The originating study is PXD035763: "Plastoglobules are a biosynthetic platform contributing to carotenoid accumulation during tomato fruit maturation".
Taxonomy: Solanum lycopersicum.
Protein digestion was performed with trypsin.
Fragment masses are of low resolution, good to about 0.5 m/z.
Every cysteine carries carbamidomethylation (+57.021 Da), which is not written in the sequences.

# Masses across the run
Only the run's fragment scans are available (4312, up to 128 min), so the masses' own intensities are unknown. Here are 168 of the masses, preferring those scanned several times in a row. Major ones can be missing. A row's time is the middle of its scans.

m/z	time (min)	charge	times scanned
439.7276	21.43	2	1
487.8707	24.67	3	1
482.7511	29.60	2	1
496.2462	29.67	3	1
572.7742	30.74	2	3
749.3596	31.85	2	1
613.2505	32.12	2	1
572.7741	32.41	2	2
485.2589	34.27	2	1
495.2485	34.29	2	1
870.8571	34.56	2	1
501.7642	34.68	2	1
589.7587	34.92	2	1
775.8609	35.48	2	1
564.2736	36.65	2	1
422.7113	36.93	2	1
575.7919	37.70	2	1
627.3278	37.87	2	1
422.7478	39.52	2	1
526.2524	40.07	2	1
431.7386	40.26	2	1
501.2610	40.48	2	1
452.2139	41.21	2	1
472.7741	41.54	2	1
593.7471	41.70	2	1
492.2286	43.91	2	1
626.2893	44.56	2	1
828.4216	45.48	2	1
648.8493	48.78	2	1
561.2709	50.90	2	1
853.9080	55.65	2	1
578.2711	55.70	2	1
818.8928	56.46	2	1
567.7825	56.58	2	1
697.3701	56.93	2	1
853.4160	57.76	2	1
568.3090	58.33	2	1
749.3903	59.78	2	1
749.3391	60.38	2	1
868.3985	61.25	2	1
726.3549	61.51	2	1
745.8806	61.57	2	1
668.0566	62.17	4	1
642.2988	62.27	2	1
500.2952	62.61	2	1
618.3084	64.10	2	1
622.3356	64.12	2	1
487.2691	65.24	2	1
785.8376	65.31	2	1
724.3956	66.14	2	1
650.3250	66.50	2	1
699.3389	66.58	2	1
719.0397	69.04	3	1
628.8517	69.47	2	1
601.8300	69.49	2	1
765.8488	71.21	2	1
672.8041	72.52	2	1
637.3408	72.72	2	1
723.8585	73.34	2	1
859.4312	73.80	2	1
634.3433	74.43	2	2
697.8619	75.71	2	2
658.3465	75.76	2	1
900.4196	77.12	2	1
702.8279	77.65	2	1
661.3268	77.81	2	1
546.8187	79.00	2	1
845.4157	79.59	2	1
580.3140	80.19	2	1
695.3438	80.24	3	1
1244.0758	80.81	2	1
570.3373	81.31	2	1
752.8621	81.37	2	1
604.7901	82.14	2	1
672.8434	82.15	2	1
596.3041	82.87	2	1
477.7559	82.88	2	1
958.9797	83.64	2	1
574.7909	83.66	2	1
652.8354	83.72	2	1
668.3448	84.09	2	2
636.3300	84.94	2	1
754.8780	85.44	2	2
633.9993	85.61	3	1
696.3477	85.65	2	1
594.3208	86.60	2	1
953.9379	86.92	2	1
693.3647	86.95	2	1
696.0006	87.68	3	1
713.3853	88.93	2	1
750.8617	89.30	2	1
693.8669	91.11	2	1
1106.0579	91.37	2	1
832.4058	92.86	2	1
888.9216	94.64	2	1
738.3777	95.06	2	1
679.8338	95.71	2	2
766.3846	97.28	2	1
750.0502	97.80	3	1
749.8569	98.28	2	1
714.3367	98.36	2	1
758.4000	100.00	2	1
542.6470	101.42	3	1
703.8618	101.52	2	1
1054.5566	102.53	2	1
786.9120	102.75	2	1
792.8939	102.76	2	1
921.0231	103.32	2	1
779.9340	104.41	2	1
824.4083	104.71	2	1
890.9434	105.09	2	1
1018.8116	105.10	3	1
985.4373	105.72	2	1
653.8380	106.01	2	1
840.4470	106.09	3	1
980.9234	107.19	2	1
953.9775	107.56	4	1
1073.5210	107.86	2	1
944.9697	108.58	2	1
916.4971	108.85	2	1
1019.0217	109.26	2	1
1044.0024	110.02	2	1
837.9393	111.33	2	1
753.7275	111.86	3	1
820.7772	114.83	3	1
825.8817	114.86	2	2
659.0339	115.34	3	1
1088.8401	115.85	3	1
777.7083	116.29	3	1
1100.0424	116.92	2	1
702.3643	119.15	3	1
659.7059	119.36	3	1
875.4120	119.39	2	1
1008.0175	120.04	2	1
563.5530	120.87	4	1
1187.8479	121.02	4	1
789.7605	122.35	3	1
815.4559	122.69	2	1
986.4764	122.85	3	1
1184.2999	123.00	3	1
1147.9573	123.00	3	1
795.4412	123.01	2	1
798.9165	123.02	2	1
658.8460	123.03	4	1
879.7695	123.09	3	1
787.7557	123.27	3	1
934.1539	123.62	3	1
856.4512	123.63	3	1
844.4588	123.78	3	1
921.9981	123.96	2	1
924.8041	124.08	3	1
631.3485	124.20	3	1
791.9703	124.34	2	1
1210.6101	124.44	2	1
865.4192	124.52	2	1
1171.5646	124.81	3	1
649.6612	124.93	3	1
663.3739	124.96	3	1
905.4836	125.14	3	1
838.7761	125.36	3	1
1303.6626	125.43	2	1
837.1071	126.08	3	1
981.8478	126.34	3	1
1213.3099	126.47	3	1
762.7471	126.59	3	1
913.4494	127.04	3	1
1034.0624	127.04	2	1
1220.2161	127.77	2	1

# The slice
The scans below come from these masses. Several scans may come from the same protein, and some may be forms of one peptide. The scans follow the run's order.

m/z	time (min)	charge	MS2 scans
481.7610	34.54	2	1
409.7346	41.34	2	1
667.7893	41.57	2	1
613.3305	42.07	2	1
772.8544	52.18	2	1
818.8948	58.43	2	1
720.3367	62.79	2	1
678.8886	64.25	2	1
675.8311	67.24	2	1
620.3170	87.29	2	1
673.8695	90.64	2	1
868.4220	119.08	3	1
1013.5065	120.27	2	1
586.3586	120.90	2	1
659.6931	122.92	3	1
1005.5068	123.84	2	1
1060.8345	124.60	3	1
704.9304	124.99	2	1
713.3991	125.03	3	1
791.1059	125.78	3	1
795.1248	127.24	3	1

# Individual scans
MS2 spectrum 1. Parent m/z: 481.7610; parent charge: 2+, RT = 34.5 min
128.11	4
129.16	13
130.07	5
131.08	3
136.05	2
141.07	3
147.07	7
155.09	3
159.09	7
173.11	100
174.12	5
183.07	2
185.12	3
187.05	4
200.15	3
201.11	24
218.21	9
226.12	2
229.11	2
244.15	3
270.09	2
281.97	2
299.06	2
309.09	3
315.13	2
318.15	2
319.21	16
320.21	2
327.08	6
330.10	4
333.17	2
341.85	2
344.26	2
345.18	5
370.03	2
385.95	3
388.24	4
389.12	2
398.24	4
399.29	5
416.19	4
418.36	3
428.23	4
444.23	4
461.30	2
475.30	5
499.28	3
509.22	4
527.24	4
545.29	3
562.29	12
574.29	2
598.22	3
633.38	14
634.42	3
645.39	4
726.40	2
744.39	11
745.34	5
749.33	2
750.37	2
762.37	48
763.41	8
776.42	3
Peaks accounted for: 147.07 y1 +K | 218.21 y2 +A | 319.21 y3 +T | 418.36 y4 +V | 475.30 y5 +G | 562.29 y6 +S | 633.38 y7 +A | 762.37 y8 +E | 201.11 b2 +TV | 330.10 b3 +E | 129.16 y1-H2O | 200.15 y2-H2O | 744.39 y8-H2O | 183.07 b2-H2O | 527.24 b6-H2O | 173.11 a2 | 634.42 y7 isotope | 763.41 y8 isotope
Possible identities:
#1 TVEASGVTAK [firm, 99%]

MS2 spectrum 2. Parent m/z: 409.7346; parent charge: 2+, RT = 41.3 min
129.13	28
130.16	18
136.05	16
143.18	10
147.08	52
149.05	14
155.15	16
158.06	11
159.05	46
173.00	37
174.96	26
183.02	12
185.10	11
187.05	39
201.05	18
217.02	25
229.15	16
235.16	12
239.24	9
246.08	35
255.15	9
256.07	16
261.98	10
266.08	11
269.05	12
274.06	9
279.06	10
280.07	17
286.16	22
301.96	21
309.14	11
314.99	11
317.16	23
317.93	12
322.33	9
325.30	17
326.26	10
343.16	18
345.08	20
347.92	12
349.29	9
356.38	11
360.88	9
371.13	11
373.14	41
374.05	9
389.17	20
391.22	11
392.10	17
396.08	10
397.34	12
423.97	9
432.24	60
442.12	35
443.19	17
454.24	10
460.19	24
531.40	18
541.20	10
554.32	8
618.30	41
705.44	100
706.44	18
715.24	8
Peaks accounted for: 147.08 y1 +K | 246.08 y2 +V | 317.16 y3 +A | 432.24 y4 +D | 531.40 y5 +V | 618.30 y6 +S | 705.44 y7 +S | 201.05 b2 +IS | 229.15 y2-NH3 | 183.02 b2-H2O | 173.00 a2 | 706.44 y7 isotope
Possible identities:
#1 ISSVDAVK [firm, 99%]

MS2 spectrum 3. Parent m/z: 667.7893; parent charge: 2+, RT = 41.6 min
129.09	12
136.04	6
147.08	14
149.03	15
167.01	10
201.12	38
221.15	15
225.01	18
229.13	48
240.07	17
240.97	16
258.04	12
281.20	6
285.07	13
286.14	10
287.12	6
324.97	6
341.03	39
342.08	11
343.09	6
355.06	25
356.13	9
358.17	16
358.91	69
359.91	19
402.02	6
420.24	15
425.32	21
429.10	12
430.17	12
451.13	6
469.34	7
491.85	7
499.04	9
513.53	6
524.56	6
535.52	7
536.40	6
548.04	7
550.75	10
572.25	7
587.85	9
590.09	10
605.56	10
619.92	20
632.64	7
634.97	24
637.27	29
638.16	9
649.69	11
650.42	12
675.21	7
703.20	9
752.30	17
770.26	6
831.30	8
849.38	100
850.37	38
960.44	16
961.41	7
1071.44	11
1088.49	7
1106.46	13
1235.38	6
Peaks accounted for: 147.08 y1 +K | 420.24 y3 +CI | 637.27 y5 +GC | 752.30 y6 +D | 849.38 y7 +P | 425.32 y7(2+) | 1106.46 y9 +EQ | 1235.38 y10 +E | 229.13 b2 +VE | 358.17 b3 +E | 129.09 y1-H2O | 960.44 y8-NH3 | 1088.49 y9-H2O | 469.34 b4-NH3 | 201.12 a2 | 638.16 y5 isotope | 850.37 y7 isotope | 961.41 y8-NH3 isotope
Possible identities:
#1 VEEQPDGCCIK [firm, 99%]

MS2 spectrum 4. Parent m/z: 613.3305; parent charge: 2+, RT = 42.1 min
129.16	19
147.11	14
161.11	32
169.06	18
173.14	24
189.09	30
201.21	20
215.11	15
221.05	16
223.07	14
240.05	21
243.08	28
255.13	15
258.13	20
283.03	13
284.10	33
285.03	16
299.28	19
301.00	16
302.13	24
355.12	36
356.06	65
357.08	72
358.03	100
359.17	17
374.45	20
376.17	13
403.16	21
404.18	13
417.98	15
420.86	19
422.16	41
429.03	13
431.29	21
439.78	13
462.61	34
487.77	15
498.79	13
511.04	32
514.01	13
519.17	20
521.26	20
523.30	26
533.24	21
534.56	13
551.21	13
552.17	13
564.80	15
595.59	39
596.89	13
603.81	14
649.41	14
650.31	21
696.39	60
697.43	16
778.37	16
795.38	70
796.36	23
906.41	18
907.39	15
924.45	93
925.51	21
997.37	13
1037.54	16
Peaks accounted for: 147.11 y1 +K | 696.39 y6 | 795.38 y7 +V | 924.45 y8 +E | 462.61 y8(2+) | 1037.54 y9 +I | 189.09 b2 +TS | 302.13 b3 +I | 431.29 b4 +E | 258.13 y2-NH3 | 778.37 y7-NH3 | 906.41 y8-H2O | 284.10 b3-H2O | 161.11 a2 | 403.16 a4 | 697.43 y6 isotope | 796.36 y7 isotope | 925.51 y8 isotope
Possible identities:
#1 TSIEVANHVQK [firm, 99%]

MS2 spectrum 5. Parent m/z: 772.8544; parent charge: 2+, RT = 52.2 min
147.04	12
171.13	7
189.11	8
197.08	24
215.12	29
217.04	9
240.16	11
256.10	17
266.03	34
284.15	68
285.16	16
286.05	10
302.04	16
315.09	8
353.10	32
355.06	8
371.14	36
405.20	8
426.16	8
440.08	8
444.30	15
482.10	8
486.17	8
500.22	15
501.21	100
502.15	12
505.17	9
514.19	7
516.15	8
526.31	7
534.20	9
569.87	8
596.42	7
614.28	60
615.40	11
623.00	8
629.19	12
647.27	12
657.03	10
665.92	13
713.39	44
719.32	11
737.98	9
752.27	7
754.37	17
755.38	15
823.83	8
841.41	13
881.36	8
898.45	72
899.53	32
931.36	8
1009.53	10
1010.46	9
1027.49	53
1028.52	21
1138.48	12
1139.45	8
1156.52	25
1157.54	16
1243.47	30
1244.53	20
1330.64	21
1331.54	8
Peaks accounted for: 147.04 y1 +K | 284.15 y2 +H | 444.30 y3 +C | 501.21 y4 +G | 614.28 y5 +I | 713.39 y6 +V | 841.41 y7 +Q | 898.45 y8 +G | 1027.49 y9 +E | 514.19 y9(2+) | 1156.52 y10 +E | 1330.64 y12 +SS | 665.92 y12(2+) | 215.12 b2 +[Acetyl]-AT | 302.04 b3 +S | 647.27 b6 +SEE | 931.36 b9 +GQV | 266.03 y2-H2O | 426.16 y3-H2O | 596.42 y5-H2O | 881.36 y8-NH3 | 1138.48 y10-H2O | 569.87 y10-H2O(2+) | 197.08 b2-H2O | 371.14 b4-H2O | 500.22 b5-H2O | 629.19 b6-H2O | 1243.47 y11 or b12-H2O | 502.15 y4 isotope | 615.40 y5 isotope | 899.53 y8 isotope | 1028.52 y9 isotope | 1139.45 y10-H2O isotope | 1157.54 y10 isotope | 1331.54 y12 isotope
Possible identities:
#1 [Acetyl]-ATSSEEGQVIGCHK [firm, 99%]

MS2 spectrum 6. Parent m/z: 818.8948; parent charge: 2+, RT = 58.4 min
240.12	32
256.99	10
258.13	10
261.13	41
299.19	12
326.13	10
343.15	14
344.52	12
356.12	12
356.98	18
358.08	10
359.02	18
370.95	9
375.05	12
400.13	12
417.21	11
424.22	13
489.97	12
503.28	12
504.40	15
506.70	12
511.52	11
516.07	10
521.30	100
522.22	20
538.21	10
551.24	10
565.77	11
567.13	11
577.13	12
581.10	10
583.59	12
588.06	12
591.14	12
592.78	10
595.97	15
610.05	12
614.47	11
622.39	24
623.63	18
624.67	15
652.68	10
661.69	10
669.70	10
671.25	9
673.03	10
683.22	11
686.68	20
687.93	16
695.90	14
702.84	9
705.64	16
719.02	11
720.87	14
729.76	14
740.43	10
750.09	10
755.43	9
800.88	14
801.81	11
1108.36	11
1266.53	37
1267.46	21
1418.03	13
Peaks accounted for: 261.13 y2 +NK | 424.22 y3 +Y | 521.30 y4 +P | 622.39 y5 +T | 1108.36 y9 | 1266.53 y11 +GT | 719.02 y13(2+) +GL | 258.13 b3 +LSG | 503.28 y4-H2O | 240.12 b3-H2O | 755.43 b8-H2O | 343.15 a4 | 522.22 y4 isotope | 1267.46 y11 isotope
Possible identities:
#1 LSGLGTDENQTPYNK [firm, 99%]

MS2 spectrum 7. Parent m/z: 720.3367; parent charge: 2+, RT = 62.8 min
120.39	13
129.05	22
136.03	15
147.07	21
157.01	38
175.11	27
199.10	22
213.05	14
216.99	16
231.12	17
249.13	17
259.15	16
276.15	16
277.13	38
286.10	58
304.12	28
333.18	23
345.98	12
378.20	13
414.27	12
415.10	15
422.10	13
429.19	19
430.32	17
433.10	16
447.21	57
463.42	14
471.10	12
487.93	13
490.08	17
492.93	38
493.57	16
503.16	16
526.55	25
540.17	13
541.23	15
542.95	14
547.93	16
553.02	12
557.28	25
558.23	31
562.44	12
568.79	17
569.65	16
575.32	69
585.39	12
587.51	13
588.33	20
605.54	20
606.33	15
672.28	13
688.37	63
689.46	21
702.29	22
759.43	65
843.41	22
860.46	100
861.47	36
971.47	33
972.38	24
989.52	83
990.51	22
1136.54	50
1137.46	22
Peaks accounted for: 333.18 y3 +GEK | 447.21 y4 +N | 575.32 y5 +Q | 688.37 y6 +I | 759.43 y7 +A | 860.46 y8 +T | 989.52 y9 +E | 1136.54 y10 +F | 568.79 y10(2+) | 175.11 b2 +SS | 304.12 b3 +E | 129.05 y1-H2O | 259.15 y2-NH3 | 429.19 y4-H2O | 557.28 y5-H2O | 558.23 y5-NH3 | 843.41 y8-NH3 | 157.01 b2-H2O | 286.10 b3-H2O | 433.10 b4-H2O | 147.07 y1 or a2 | 276.15 y2 or a3 | 689.46 y6 isotope | 861.47 y8 isotope | 990.51 y9 isotope | 1137.46 y10 isotope
Possible identities:
#1 SSEFETAIQNGEK [firm, 99%]

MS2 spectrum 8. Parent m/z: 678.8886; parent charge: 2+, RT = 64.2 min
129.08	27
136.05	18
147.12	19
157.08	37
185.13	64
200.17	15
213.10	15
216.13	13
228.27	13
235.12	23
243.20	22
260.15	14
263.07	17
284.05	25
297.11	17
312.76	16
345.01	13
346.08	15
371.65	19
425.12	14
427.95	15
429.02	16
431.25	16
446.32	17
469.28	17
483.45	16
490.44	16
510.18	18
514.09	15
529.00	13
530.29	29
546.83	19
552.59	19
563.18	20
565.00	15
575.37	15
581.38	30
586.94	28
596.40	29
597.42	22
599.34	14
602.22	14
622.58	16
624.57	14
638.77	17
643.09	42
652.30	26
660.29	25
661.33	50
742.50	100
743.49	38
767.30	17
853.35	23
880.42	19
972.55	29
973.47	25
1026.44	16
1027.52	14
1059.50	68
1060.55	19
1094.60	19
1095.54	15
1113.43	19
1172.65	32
Peaks accounted for: 147.12 y1 +K | 260.15 y2 +L | 446.32 y4 +DA | 742.50 y7 +PAK | 972.55 y9 +TE | 1059.50 y10 +S | 530.29 y10(2+) | 1172.65 y11 +L | 586.94 y11(2+) | 622.58 y12(2+) +A | 185.13 b2 +IA | 1026.44 b10 | 129.08 y1-H2O | 243.20 y2-NH3 | 157.08 a2 | 743.49 y7 isotope | 1060.55 y10 isotope
Possible identities:
#1 IALSTEPAKDALK [firm, 99%]

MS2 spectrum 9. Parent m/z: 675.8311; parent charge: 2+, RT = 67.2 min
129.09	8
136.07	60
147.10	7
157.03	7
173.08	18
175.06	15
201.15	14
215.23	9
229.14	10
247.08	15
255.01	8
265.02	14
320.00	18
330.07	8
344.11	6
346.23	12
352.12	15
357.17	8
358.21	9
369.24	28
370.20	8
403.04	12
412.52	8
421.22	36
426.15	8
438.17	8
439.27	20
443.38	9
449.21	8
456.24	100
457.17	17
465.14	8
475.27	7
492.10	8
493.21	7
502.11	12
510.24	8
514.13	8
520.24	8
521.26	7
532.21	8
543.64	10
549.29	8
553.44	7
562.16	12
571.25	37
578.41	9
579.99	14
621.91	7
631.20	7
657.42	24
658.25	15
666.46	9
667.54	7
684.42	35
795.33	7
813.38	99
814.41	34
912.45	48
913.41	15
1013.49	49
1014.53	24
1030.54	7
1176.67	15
Peaks accounted for: 369.24 y3 +PPR | 456.24 y4 +S | 571.25 y5 +D | 684.42 y6 +I | 813.38 y7 +E | 912.45 y8 +V | 1013.49 y9 +T | 1176.67 y10 +Y | 352.12 y3-NH3 | 438.17 y4-H2O | 795.33 y7-H2O | 157.03 b2-H2O | 421.22 b4-H2O | 520.24 b5-H2O | 147.10 a2 | 510.24 a5 | 175.06 b2 or y1 | 439.27 b4 or y4-NH3 | 136.07 Imm-Y | 370.20 y3 isotope | 457.17 y4 isotope | 814.41 y7 isotope | 913.41 y8 isotope | 1014.53 y9 isotope
Possible identities:
#1 SSYTVEIDSPPR [firm, 99%]

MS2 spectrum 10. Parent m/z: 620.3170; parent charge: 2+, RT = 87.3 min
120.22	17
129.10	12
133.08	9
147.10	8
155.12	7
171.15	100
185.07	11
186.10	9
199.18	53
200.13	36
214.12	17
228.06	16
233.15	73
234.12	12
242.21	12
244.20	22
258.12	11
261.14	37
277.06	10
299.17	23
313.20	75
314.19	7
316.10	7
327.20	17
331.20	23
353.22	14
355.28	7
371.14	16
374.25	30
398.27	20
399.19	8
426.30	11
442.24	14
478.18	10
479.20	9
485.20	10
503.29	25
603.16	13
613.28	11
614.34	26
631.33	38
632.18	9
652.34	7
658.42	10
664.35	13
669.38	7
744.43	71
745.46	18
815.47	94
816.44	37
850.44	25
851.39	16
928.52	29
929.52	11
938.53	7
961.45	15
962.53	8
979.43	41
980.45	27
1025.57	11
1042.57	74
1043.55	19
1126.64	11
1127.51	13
Peaks accounted for: 147.10 y1 +K | 244.20 y2 +P | 331.20 y3 +S | 478.18 y4 +F | 664.35 y6 +SV | 850.44 y8 +GE | 979.43 y9 +E | 1126.64 y10 +F | 261.14 b2 +LF | 129.10 y1-H2O | 313.20 y3-H2O | 961.45 y9-H2O | 744.43 b7-H2O | 233.15 a2 | 120.22 Imm-F | 745.46 b7-H2O isotope | 851.39 y8 isotope | 980.45 y9 isotope
Possible identities:
#1 LFEGESVFSPK [firm, 99%]

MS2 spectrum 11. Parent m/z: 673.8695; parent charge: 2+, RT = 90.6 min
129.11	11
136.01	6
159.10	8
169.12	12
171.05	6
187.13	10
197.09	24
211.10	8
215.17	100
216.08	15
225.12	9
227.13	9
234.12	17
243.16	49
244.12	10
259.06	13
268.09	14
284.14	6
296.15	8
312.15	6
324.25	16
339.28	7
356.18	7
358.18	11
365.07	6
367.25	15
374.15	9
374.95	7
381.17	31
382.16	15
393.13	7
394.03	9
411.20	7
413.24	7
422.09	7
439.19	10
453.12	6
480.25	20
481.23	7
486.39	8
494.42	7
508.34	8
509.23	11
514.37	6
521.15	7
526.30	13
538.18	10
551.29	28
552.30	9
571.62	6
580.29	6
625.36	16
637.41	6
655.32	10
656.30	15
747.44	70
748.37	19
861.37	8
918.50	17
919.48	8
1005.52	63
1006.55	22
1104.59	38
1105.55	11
Peaks accounted for: 234.12 y2 +SK | 381.17 y3 +F | 480.25 y4 +V | 551.29 y5 +A | 747.44 y7 +PV | 374.15 y7(2+) | 861.37 y8 +N | 918.50 y9 +G | 1005.52 y10 +S | 1104.59 y11 +V | 243.16 b2 +EI | 486.39 b5 +VSG | 129.11 y1-H2O | 494.42 y10-H2O(2+) | 225.12 b2-H2O | 324.25 b3-H2O | 411.20 b4-H2O | 215.17 a2 | 481.23 y4 isotope | 552.30 y5 isotope | 748.37 y7 isotope | 919.48 y9 isotope | 1006.55 y10 isotope | 1105.55 y11 isotope
Possible identities:
#1 EIVSGNPVAVFSK [firm, 99%]

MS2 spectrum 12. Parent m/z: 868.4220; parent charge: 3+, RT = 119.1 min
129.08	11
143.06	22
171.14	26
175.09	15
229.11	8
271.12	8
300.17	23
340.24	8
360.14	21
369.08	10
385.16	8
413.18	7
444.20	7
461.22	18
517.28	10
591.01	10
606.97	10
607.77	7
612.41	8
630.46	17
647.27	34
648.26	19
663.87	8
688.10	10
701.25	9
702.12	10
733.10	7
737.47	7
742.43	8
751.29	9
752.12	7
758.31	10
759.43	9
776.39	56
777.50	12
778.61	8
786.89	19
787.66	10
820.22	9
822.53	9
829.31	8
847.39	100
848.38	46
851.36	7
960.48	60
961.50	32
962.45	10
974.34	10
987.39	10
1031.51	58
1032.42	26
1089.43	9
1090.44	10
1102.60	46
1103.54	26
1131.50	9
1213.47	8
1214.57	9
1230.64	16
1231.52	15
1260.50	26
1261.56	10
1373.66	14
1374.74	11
Peaks accounted for: 175.09 y1 +R | 360.14 y3 +GQ | 461.22 y4 +T | 647.27 y5 +W | 776.39 y6 +E | 847.39 y7 +A | 960.48 y8 +L | 1031.51 y9 +A | 1102.60 y10 +A | 1230.64 y11 +Q | 171.14 b2 +AV | 300.17 b3 +E | 413.18 b4 +L | 987.39 b9 | 1131.50 b11 +GS | 1260.50 b12 +E | 1373.66 b13 +I | 751.29 b14(2+) +Q | 786.89 b15(2+) +A | 822.53 b16(2+) +A | 444.20 y4-NH3 | 758.31 y6-H2O | 829.31 y7-H2O | 742.43 b14-H2O(2+) | 143.06 a2 | 648.26 y5 isotope | 777.50 y6 isotope | 848.38 y7 isotope | 961.50 y8 isotope | 1032.42 y9 isotope | 1231.52 y11 isotope | 1261.56 b12 isotope | 1374.74 b13 isotope
Possible identities:
#1 AVELDSEKDGSEIQAALAEWTGQR [firm, 99%]

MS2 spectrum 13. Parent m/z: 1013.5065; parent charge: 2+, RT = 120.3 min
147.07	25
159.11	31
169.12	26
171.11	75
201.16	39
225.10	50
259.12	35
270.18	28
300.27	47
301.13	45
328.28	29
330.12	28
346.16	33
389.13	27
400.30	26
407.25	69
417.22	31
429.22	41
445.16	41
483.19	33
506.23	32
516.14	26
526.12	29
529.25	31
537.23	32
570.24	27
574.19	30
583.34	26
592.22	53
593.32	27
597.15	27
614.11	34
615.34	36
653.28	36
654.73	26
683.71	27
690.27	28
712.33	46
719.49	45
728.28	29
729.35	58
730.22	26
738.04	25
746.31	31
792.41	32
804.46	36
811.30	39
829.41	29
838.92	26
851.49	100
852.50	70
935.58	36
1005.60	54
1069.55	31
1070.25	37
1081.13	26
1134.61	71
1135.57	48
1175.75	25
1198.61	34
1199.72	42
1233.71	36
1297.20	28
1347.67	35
Peaks accounted for: 147.07 y1 +K | 407.25 y3 +FI | 506.23 y4 +V | 653.28 y5 +F | 851.49 y7 +PT | 1069.55 y9 +AM[Oxidation] | 1198.61 y10 +E | 171.11 b2 +VA | 300.27 b3 +E | 429.22 b4 +E | 615.34 b5 +W | 729.35 b6 +N | 597.15 b5-H2O | 712.33 b6-NH3 | 159.11 Imm-W | 730.22 b6 isotope | 852.50 y7 isotope
Possible identities:
#1 VAEEWNVEAM[Oxidation]PTFVFIK [firm, 99%]

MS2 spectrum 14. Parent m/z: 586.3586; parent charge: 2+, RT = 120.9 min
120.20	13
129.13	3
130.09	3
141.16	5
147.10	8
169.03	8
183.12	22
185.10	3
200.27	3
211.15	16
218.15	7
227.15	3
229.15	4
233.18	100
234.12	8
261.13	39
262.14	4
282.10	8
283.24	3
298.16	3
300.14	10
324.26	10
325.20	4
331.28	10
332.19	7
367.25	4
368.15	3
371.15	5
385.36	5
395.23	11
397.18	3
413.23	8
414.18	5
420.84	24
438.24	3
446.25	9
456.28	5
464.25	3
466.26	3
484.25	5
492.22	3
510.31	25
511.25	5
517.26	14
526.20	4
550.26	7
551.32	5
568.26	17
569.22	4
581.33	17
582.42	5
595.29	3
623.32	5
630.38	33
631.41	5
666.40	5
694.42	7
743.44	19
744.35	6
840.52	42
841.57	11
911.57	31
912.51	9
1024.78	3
Peaks accounted for: 147.10 y1 +K | 218.15 y2 +A | 331.28 y3 +I | 446.25 y4 +D | 517.26 y5 +A | 630.38 y6 +L | 743.44 y7 +I | 840.52 y8 +P | 420.84 y8(2+) | 911.57 y9 +A | 456.28 y9(2+) | 1024.78 y10 +I | 261.13 b2 +FI | 332.19 b3 +A | 129.13 y1-H2O | 233.18 a2 | 631.41 y6 isotope | 744.35 y7 isotope | 912.51 y9 isotope
Possible identities:
#1 FIAPILADIAK [firm, 99%]

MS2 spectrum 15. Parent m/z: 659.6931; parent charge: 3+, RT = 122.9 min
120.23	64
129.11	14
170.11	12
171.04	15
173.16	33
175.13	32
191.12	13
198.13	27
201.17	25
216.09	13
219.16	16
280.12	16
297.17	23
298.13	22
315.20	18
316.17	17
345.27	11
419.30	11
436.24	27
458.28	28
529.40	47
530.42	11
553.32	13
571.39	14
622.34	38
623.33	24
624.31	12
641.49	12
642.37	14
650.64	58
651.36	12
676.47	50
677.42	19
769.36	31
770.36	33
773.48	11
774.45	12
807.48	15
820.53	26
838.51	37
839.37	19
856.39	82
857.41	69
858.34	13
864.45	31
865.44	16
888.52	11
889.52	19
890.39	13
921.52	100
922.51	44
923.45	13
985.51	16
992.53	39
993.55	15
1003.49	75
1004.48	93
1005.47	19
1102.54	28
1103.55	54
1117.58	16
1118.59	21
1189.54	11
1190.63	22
Peaks accounted for: 175.13 y1 +R | 458.28 y4 +GLL | 529.40 y5 +A | 676.47 y6 +F | 807.48 y7 +M | 864.45 y8 +G | 921.52 y9 +G | 992.53 y10 +A | 571.39 b5 | 838.51 b8 +PVA | 985.51 b9 +F | 553.32 b5-H2O | 820.53 b8-H2O | 642.37 b13-H2O(2+) | 173.16 a2 | 201.17 b2 or y3(2+) | 651.36 b13(2+) or b6-NH3 | 120.23 Imm-F | 530.42 y5 isotope | 677.42 y6 isotope | 839.37 b8 isotope | 865.44 y8 isotope | 922.51 y9 isotope | 993.55 y10 isotope
Possible identities:
#1 EALKEPVAFAGGMFAGLLR [firm, 99%]

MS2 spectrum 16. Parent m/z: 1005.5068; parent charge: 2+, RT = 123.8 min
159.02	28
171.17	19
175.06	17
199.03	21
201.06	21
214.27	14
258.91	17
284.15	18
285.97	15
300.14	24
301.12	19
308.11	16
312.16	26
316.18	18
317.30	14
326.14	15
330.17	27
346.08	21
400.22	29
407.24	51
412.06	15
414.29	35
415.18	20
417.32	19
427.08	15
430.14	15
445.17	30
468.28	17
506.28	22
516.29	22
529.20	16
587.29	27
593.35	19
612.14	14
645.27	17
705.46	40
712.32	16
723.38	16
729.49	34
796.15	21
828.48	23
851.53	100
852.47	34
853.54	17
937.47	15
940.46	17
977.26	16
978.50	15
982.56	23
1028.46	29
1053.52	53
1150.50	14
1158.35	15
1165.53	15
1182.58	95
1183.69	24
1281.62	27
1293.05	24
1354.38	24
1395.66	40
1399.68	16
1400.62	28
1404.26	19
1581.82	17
Compared with scan 13, this peptide measures about 16.00 Da lighter. The peaks in common include that scan's b2, b3, b6, y3, y4 and y7. Shifted by that mass: scan 13's y9 to 1053.52, y10 to 1182.58.
Peaks accounted for: 407.24 y3 +FIK | 506.28 y4 +V | 851.53 y7 +PTF | 982.56 y8 +M | 1053.52 y9 +A | 1182.58 y10 +E | 1281.62 y11 +V | 1395.66 y12 +N | 1581.82 y13 +W | 171.17 b2 +VA | 300.14 b3 +E | 729.49 b6 +EWN | 828.48 b7 +V | 1028.46 b9 +EA | 712.32 b6-NH3 | 940.46 b8-NH3 | 587.29 a5 | 159.02 Imm-W | 852.47 y7 isotope | 1183.69 y10 isotope
Possible identities:
#1 VAEEWNVEAMPTFVFIK [firm, 99%]

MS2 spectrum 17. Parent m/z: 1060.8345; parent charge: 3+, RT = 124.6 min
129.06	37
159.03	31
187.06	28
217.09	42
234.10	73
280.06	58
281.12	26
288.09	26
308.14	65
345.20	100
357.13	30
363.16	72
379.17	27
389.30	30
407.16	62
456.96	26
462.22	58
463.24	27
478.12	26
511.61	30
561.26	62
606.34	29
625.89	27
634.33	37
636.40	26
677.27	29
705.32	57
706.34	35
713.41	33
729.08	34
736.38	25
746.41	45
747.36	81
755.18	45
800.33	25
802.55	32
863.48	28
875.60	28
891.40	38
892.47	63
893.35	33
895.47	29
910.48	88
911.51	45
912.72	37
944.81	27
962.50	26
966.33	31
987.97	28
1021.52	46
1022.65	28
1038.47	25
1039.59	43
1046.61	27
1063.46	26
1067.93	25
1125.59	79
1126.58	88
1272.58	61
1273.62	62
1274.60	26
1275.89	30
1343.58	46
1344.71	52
Peaks accounted for: 234.10 y2 +SK | 363.16 y3 +E | 462.22 y4 +V | 561.26 y5 +V | 747.36 y7 +GE | 910.48 y8 +Y | 1038.47 y9 +Q | 1125.59 y10 +S | 1272.58 y11 +F | 1343.58 y12 +A | 308.14 b2 +CF | 407.16 b3 +V | 634.33 b6 +GGL | 705.32 b7 +A | 891.40 b8 +W | 962.50 b9 +A | 1063.46 b10 +T | 755.18 b14(2+) | 129.06 y1-H2O | 802.55 b15-H2O(2+) | 280.06 a2 | 379.17 a3 | 606.34 a6 | 677.27 a7 | 863.48 a8 | 159.03 Imm-W | 911.51 y8 isotope
Possible identities:
#1 CFVGGLAWATTDQTLSEAFSQYGEVVESK [firm, 99%]

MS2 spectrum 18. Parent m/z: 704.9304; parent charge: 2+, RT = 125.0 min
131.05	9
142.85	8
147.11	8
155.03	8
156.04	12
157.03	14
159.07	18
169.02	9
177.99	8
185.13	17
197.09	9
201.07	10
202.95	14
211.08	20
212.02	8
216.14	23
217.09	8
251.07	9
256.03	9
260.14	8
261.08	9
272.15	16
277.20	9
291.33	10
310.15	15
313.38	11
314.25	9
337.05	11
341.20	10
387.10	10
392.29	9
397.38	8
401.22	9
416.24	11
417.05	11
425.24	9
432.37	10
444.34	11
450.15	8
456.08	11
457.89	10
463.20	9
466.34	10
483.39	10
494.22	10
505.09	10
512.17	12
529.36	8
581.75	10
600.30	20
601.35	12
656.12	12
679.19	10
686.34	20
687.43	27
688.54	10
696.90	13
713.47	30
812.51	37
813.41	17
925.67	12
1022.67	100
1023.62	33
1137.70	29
Peaks accounted for: 416.24 y4 | 529.36 y5 +I | 600.30 y6 +A | 713.47 y7 +I | 812.51 y8 +V | 925.67 y9 +I | 1022.67 y10 +P | 1137.70 y11 +D | 159.07 b2 +SA | 272.15 b3 +L | 387.10 b4 +D | 157.03 y1-H2O | 131.05 a2 | 813.41 y8 isotope | 1023.62 y10 isotope
Possible identities:
#1 SALDPIVIAIALGR [firm, 99%]

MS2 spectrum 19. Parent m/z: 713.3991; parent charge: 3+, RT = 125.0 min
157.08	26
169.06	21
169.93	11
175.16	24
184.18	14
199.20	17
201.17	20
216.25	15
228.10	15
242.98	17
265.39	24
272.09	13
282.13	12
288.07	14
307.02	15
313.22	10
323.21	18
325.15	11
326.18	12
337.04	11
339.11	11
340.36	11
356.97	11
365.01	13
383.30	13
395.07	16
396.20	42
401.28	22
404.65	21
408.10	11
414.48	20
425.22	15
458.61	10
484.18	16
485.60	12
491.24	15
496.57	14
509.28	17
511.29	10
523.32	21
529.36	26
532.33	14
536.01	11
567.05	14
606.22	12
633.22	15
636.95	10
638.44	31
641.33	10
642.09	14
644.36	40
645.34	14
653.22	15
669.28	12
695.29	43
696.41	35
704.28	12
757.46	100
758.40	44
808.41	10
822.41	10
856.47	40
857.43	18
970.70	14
Peaks accounted for: 175.16 y1 +R | 288.07 y2 +L | 401.28 y3 +I | 201.17 y3(2+) | 529.36 y4 +Q | 644.36 y5 +D | 757.46 y6 +L | 856.47 y7 +V | 282.13 b3 +AIP | 509.28 b5 +VQ | 822.41 b8 +AIE | 642.09 b13(2+) | 383.30 y3-H2O | 511.29 y4-H2O | 157.08 a2 or y1-H2O | 645.34 y5 isotope | 758.40 y6 isotope | 857.43 y7 isotope
Possible identities:
#1 AIPVQAIESTGSQVLDQILR [firm, 99%]

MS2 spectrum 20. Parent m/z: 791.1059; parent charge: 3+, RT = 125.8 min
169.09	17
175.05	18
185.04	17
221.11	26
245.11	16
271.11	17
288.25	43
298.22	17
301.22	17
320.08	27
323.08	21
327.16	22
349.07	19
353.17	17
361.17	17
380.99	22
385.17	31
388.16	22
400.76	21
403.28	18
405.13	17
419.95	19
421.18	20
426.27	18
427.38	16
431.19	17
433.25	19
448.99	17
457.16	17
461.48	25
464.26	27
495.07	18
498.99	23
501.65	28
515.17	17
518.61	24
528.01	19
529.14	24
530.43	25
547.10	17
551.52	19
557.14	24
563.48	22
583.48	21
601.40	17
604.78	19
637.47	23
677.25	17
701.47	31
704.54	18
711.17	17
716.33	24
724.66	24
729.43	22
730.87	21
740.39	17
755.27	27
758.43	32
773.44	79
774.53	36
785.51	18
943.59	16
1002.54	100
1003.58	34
Peaks accounted for: 175.05 y1 +R | 288.25 y2 +I | 403.28 y3 +D | 701.47 y6 +ANI | 758.43 y7 +G | 1002.54 y9 +PF | 221.11 b2 +GY | 320.08 b3 +V | 433.25 b4 +L | 943.59 b9 | 740.39 y7-H2O | 1003.58 y9 isotope
Possible identities:
#1 GYVLNLDPAVLTLPFGANIDIR [firm, 99%]

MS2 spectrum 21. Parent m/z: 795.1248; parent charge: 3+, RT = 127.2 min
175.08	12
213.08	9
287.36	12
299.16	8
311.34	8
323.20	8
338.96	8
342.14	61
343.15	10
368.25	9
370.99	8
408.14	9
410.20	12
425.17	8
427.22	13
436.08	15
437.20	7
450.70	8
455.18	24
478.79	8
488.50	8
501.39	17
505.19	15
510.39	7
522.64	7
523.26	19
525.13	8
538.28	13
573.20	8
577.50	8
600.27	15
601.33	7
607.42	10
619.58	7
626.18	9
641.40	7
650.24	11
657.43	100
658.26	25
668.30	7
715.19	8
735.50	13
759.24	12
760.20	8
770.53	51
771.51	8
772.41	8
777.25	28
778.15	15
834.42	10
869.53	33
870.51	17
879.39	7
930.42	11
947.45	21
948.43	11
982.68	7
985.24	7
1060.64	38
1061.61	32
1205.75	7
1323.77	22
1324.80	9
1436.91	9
Peaks accounted for: 175.08 y1 +R | 501.39 y5 | 600.27 y6 +V | 657.43 y7 +G | 770.53 y8 +L | 869.53 y9 +V | 982.68 y10 +I | 1323.77 y13 +PED | 1436.91 y14 +L | 410.20 b4 | 523.26 b5 +I | 735.50 b7 +PD | 368.25 b7(2+) | 834.42 b8 +V | 947.45 b9 +I | 1060.64 b10 +L | 342.14 y3-NH3 | 505.19 b5-H2O | 601.33 y6 isotope | 658.26 y7 isotope | 771.51 y8 isotope | 870.51 y9 isotope | 948.43 b9 isotope | 1061.61 b10 isotope | 1324.80 y13 isotope
Possible identities:
#1 SPPQIPDVILPEDIVLGVAAALR [firm, 99%]

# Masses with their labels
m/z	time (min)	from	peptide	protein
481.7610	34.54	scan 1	TVEASGVTAK	Uncharacterized protein (A0A3Q7FEG4)
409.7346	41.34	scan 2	ISSVDAVK	Reticulon-like protein (A0A3Q7G2N3)
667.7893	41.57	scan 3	VEEQPDGCCIK	Glucosamine inositolphosphorylceramide transferase 1 (A0A3Q7GL73)
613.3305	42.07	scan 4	TSIEVANHVQK	Phospholipid/glycerol acyltransferase domain-containing protein (A0A3Q7F5E5)
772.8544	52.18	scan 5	[Acetyl]-ATSSEEGQVIGCHK	Thioredoxin domain-containing protein (A0A3Q7GB48)
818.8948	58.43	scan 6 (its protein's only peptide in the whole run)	LSGLGTDENQTPYNK	J domain-containing protein (A0A3Q7HMH3) (rests on one peptide)
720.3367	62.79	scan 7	SSEFETAIQNGEK	Uncharacterized protein (A0A3Q7EJU7)
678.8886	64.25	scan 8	IALSTEPAKDALK	Uncharacterized protein (A0A3Q7EJU7)
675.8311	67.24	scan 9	SSYTVEIDSPPR	Subtilisin-like protease SBT1.7 (A0A3Q7HKM1)
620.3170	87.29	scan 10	LFEGESVFSPK	Subtilisin-like protease SBT1.7 (A0A3Q7HKM1)
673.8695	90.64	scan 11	EIVSGNPVAVFSK	Glutaredoxin (Q9ZR41)
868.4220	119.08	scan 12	AVELDSEKDGSEIQAALAEWTGQR	Glutaredoxin (Q9ZR41)
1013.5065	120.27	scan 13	VAEEWNVEAM[Oxidation]PTFVFIK	Thioredoxin domain-containing protein (A0A3Q7GB48)
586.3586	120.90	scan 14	FIAPILADIAK	Thioredoxin domain-containing protein (A0A3Q7GB48)
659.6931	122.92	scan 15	EALKEPVAFAGGMFAGLLR	Uncharacterized protein (A0A3Q7FEG4)
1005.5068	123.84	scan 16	VAEEWNVEAMPTFVFIK	Thioredoxin domain-containing protein (A0A3Q7GB48)
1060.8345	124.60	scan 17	CFVGGLAWATTDQTLSEAFSQYGEVVESK	RBP1
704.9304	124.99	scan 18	SALDPIVIAIALGR	Phospholipid/glycerol acyltransferase domain-containing protein (A0A3Q7F5E5)
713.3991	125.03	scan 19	AIPVQAIESTGSQVLDQILR	Glucosamine inositolphosphorylceramide transferase 1 (A0A3Q7GL73)
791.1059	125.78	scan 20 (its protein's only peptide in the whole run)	GYVLNLDPAVLTLPFGANIDIR	DNA 3'-5' helicase (A0A3Q7HUB7) (rests on one peptide)
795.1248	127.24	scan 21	SPPQIPDVILPEDIVLGVAAALR	Reticulon-like protein (A0A3Q7G2N3)

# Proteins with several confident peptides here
- Scans 1 and 15: 2 peptides of Uncharacterized protein (LOC101252850, A0A3Q7FEG4). These scans cover residues 62-80 and 95-104 of its 123 residues.
- Scans 2 and 21: 2 peptides of Reticulon-like protein (LOC101260015, A0A3Q7G2N3). These scans cover residues 40-47 and 130-152 of its 255 residues.
- Scans 3 and 19: 2 peptides of Glucosamine inositolphosphorylceramide transferase 1 (A0A3Q7GL73). These scans cover residues 118-128 and 238-257 of its 1102 residues.
- Scans 4 and 18: 2 peptides of Phospholipid/glycerol acyltransferase domain-containing protein (LOC101254424, A0A3Q7F5E5). These scans cover residues 314-327 and 454-464 of its 501 residues.
- Scans 5, 13, 14 and 16: 3 peptides of Thioredoxin domain-containing protein (A0A3Q7GB48). These scans cover residues 2-15, 47-57 and 75-91 of its 123 residues.
- Scans 7 and 8: 2 peptides of Uncharacterized protein (LOC101261454, A0A3Q7EJU7). These scans cover residues 407-419 and 775-787 of its 1124 residues.
- Scans 9 and 10: 2 peptides of Subtilisin-like protease SBT1.7 (A0A3Q7HKM1). These scans cover residues 1082-1092 and 1412-1423 of its 4505 residues.
- Scans 11 and 12: 2 peptides of Glutaredoxin (Q9ZR41). These scans cover residues 8-20 and 42-65 of its 108 residues.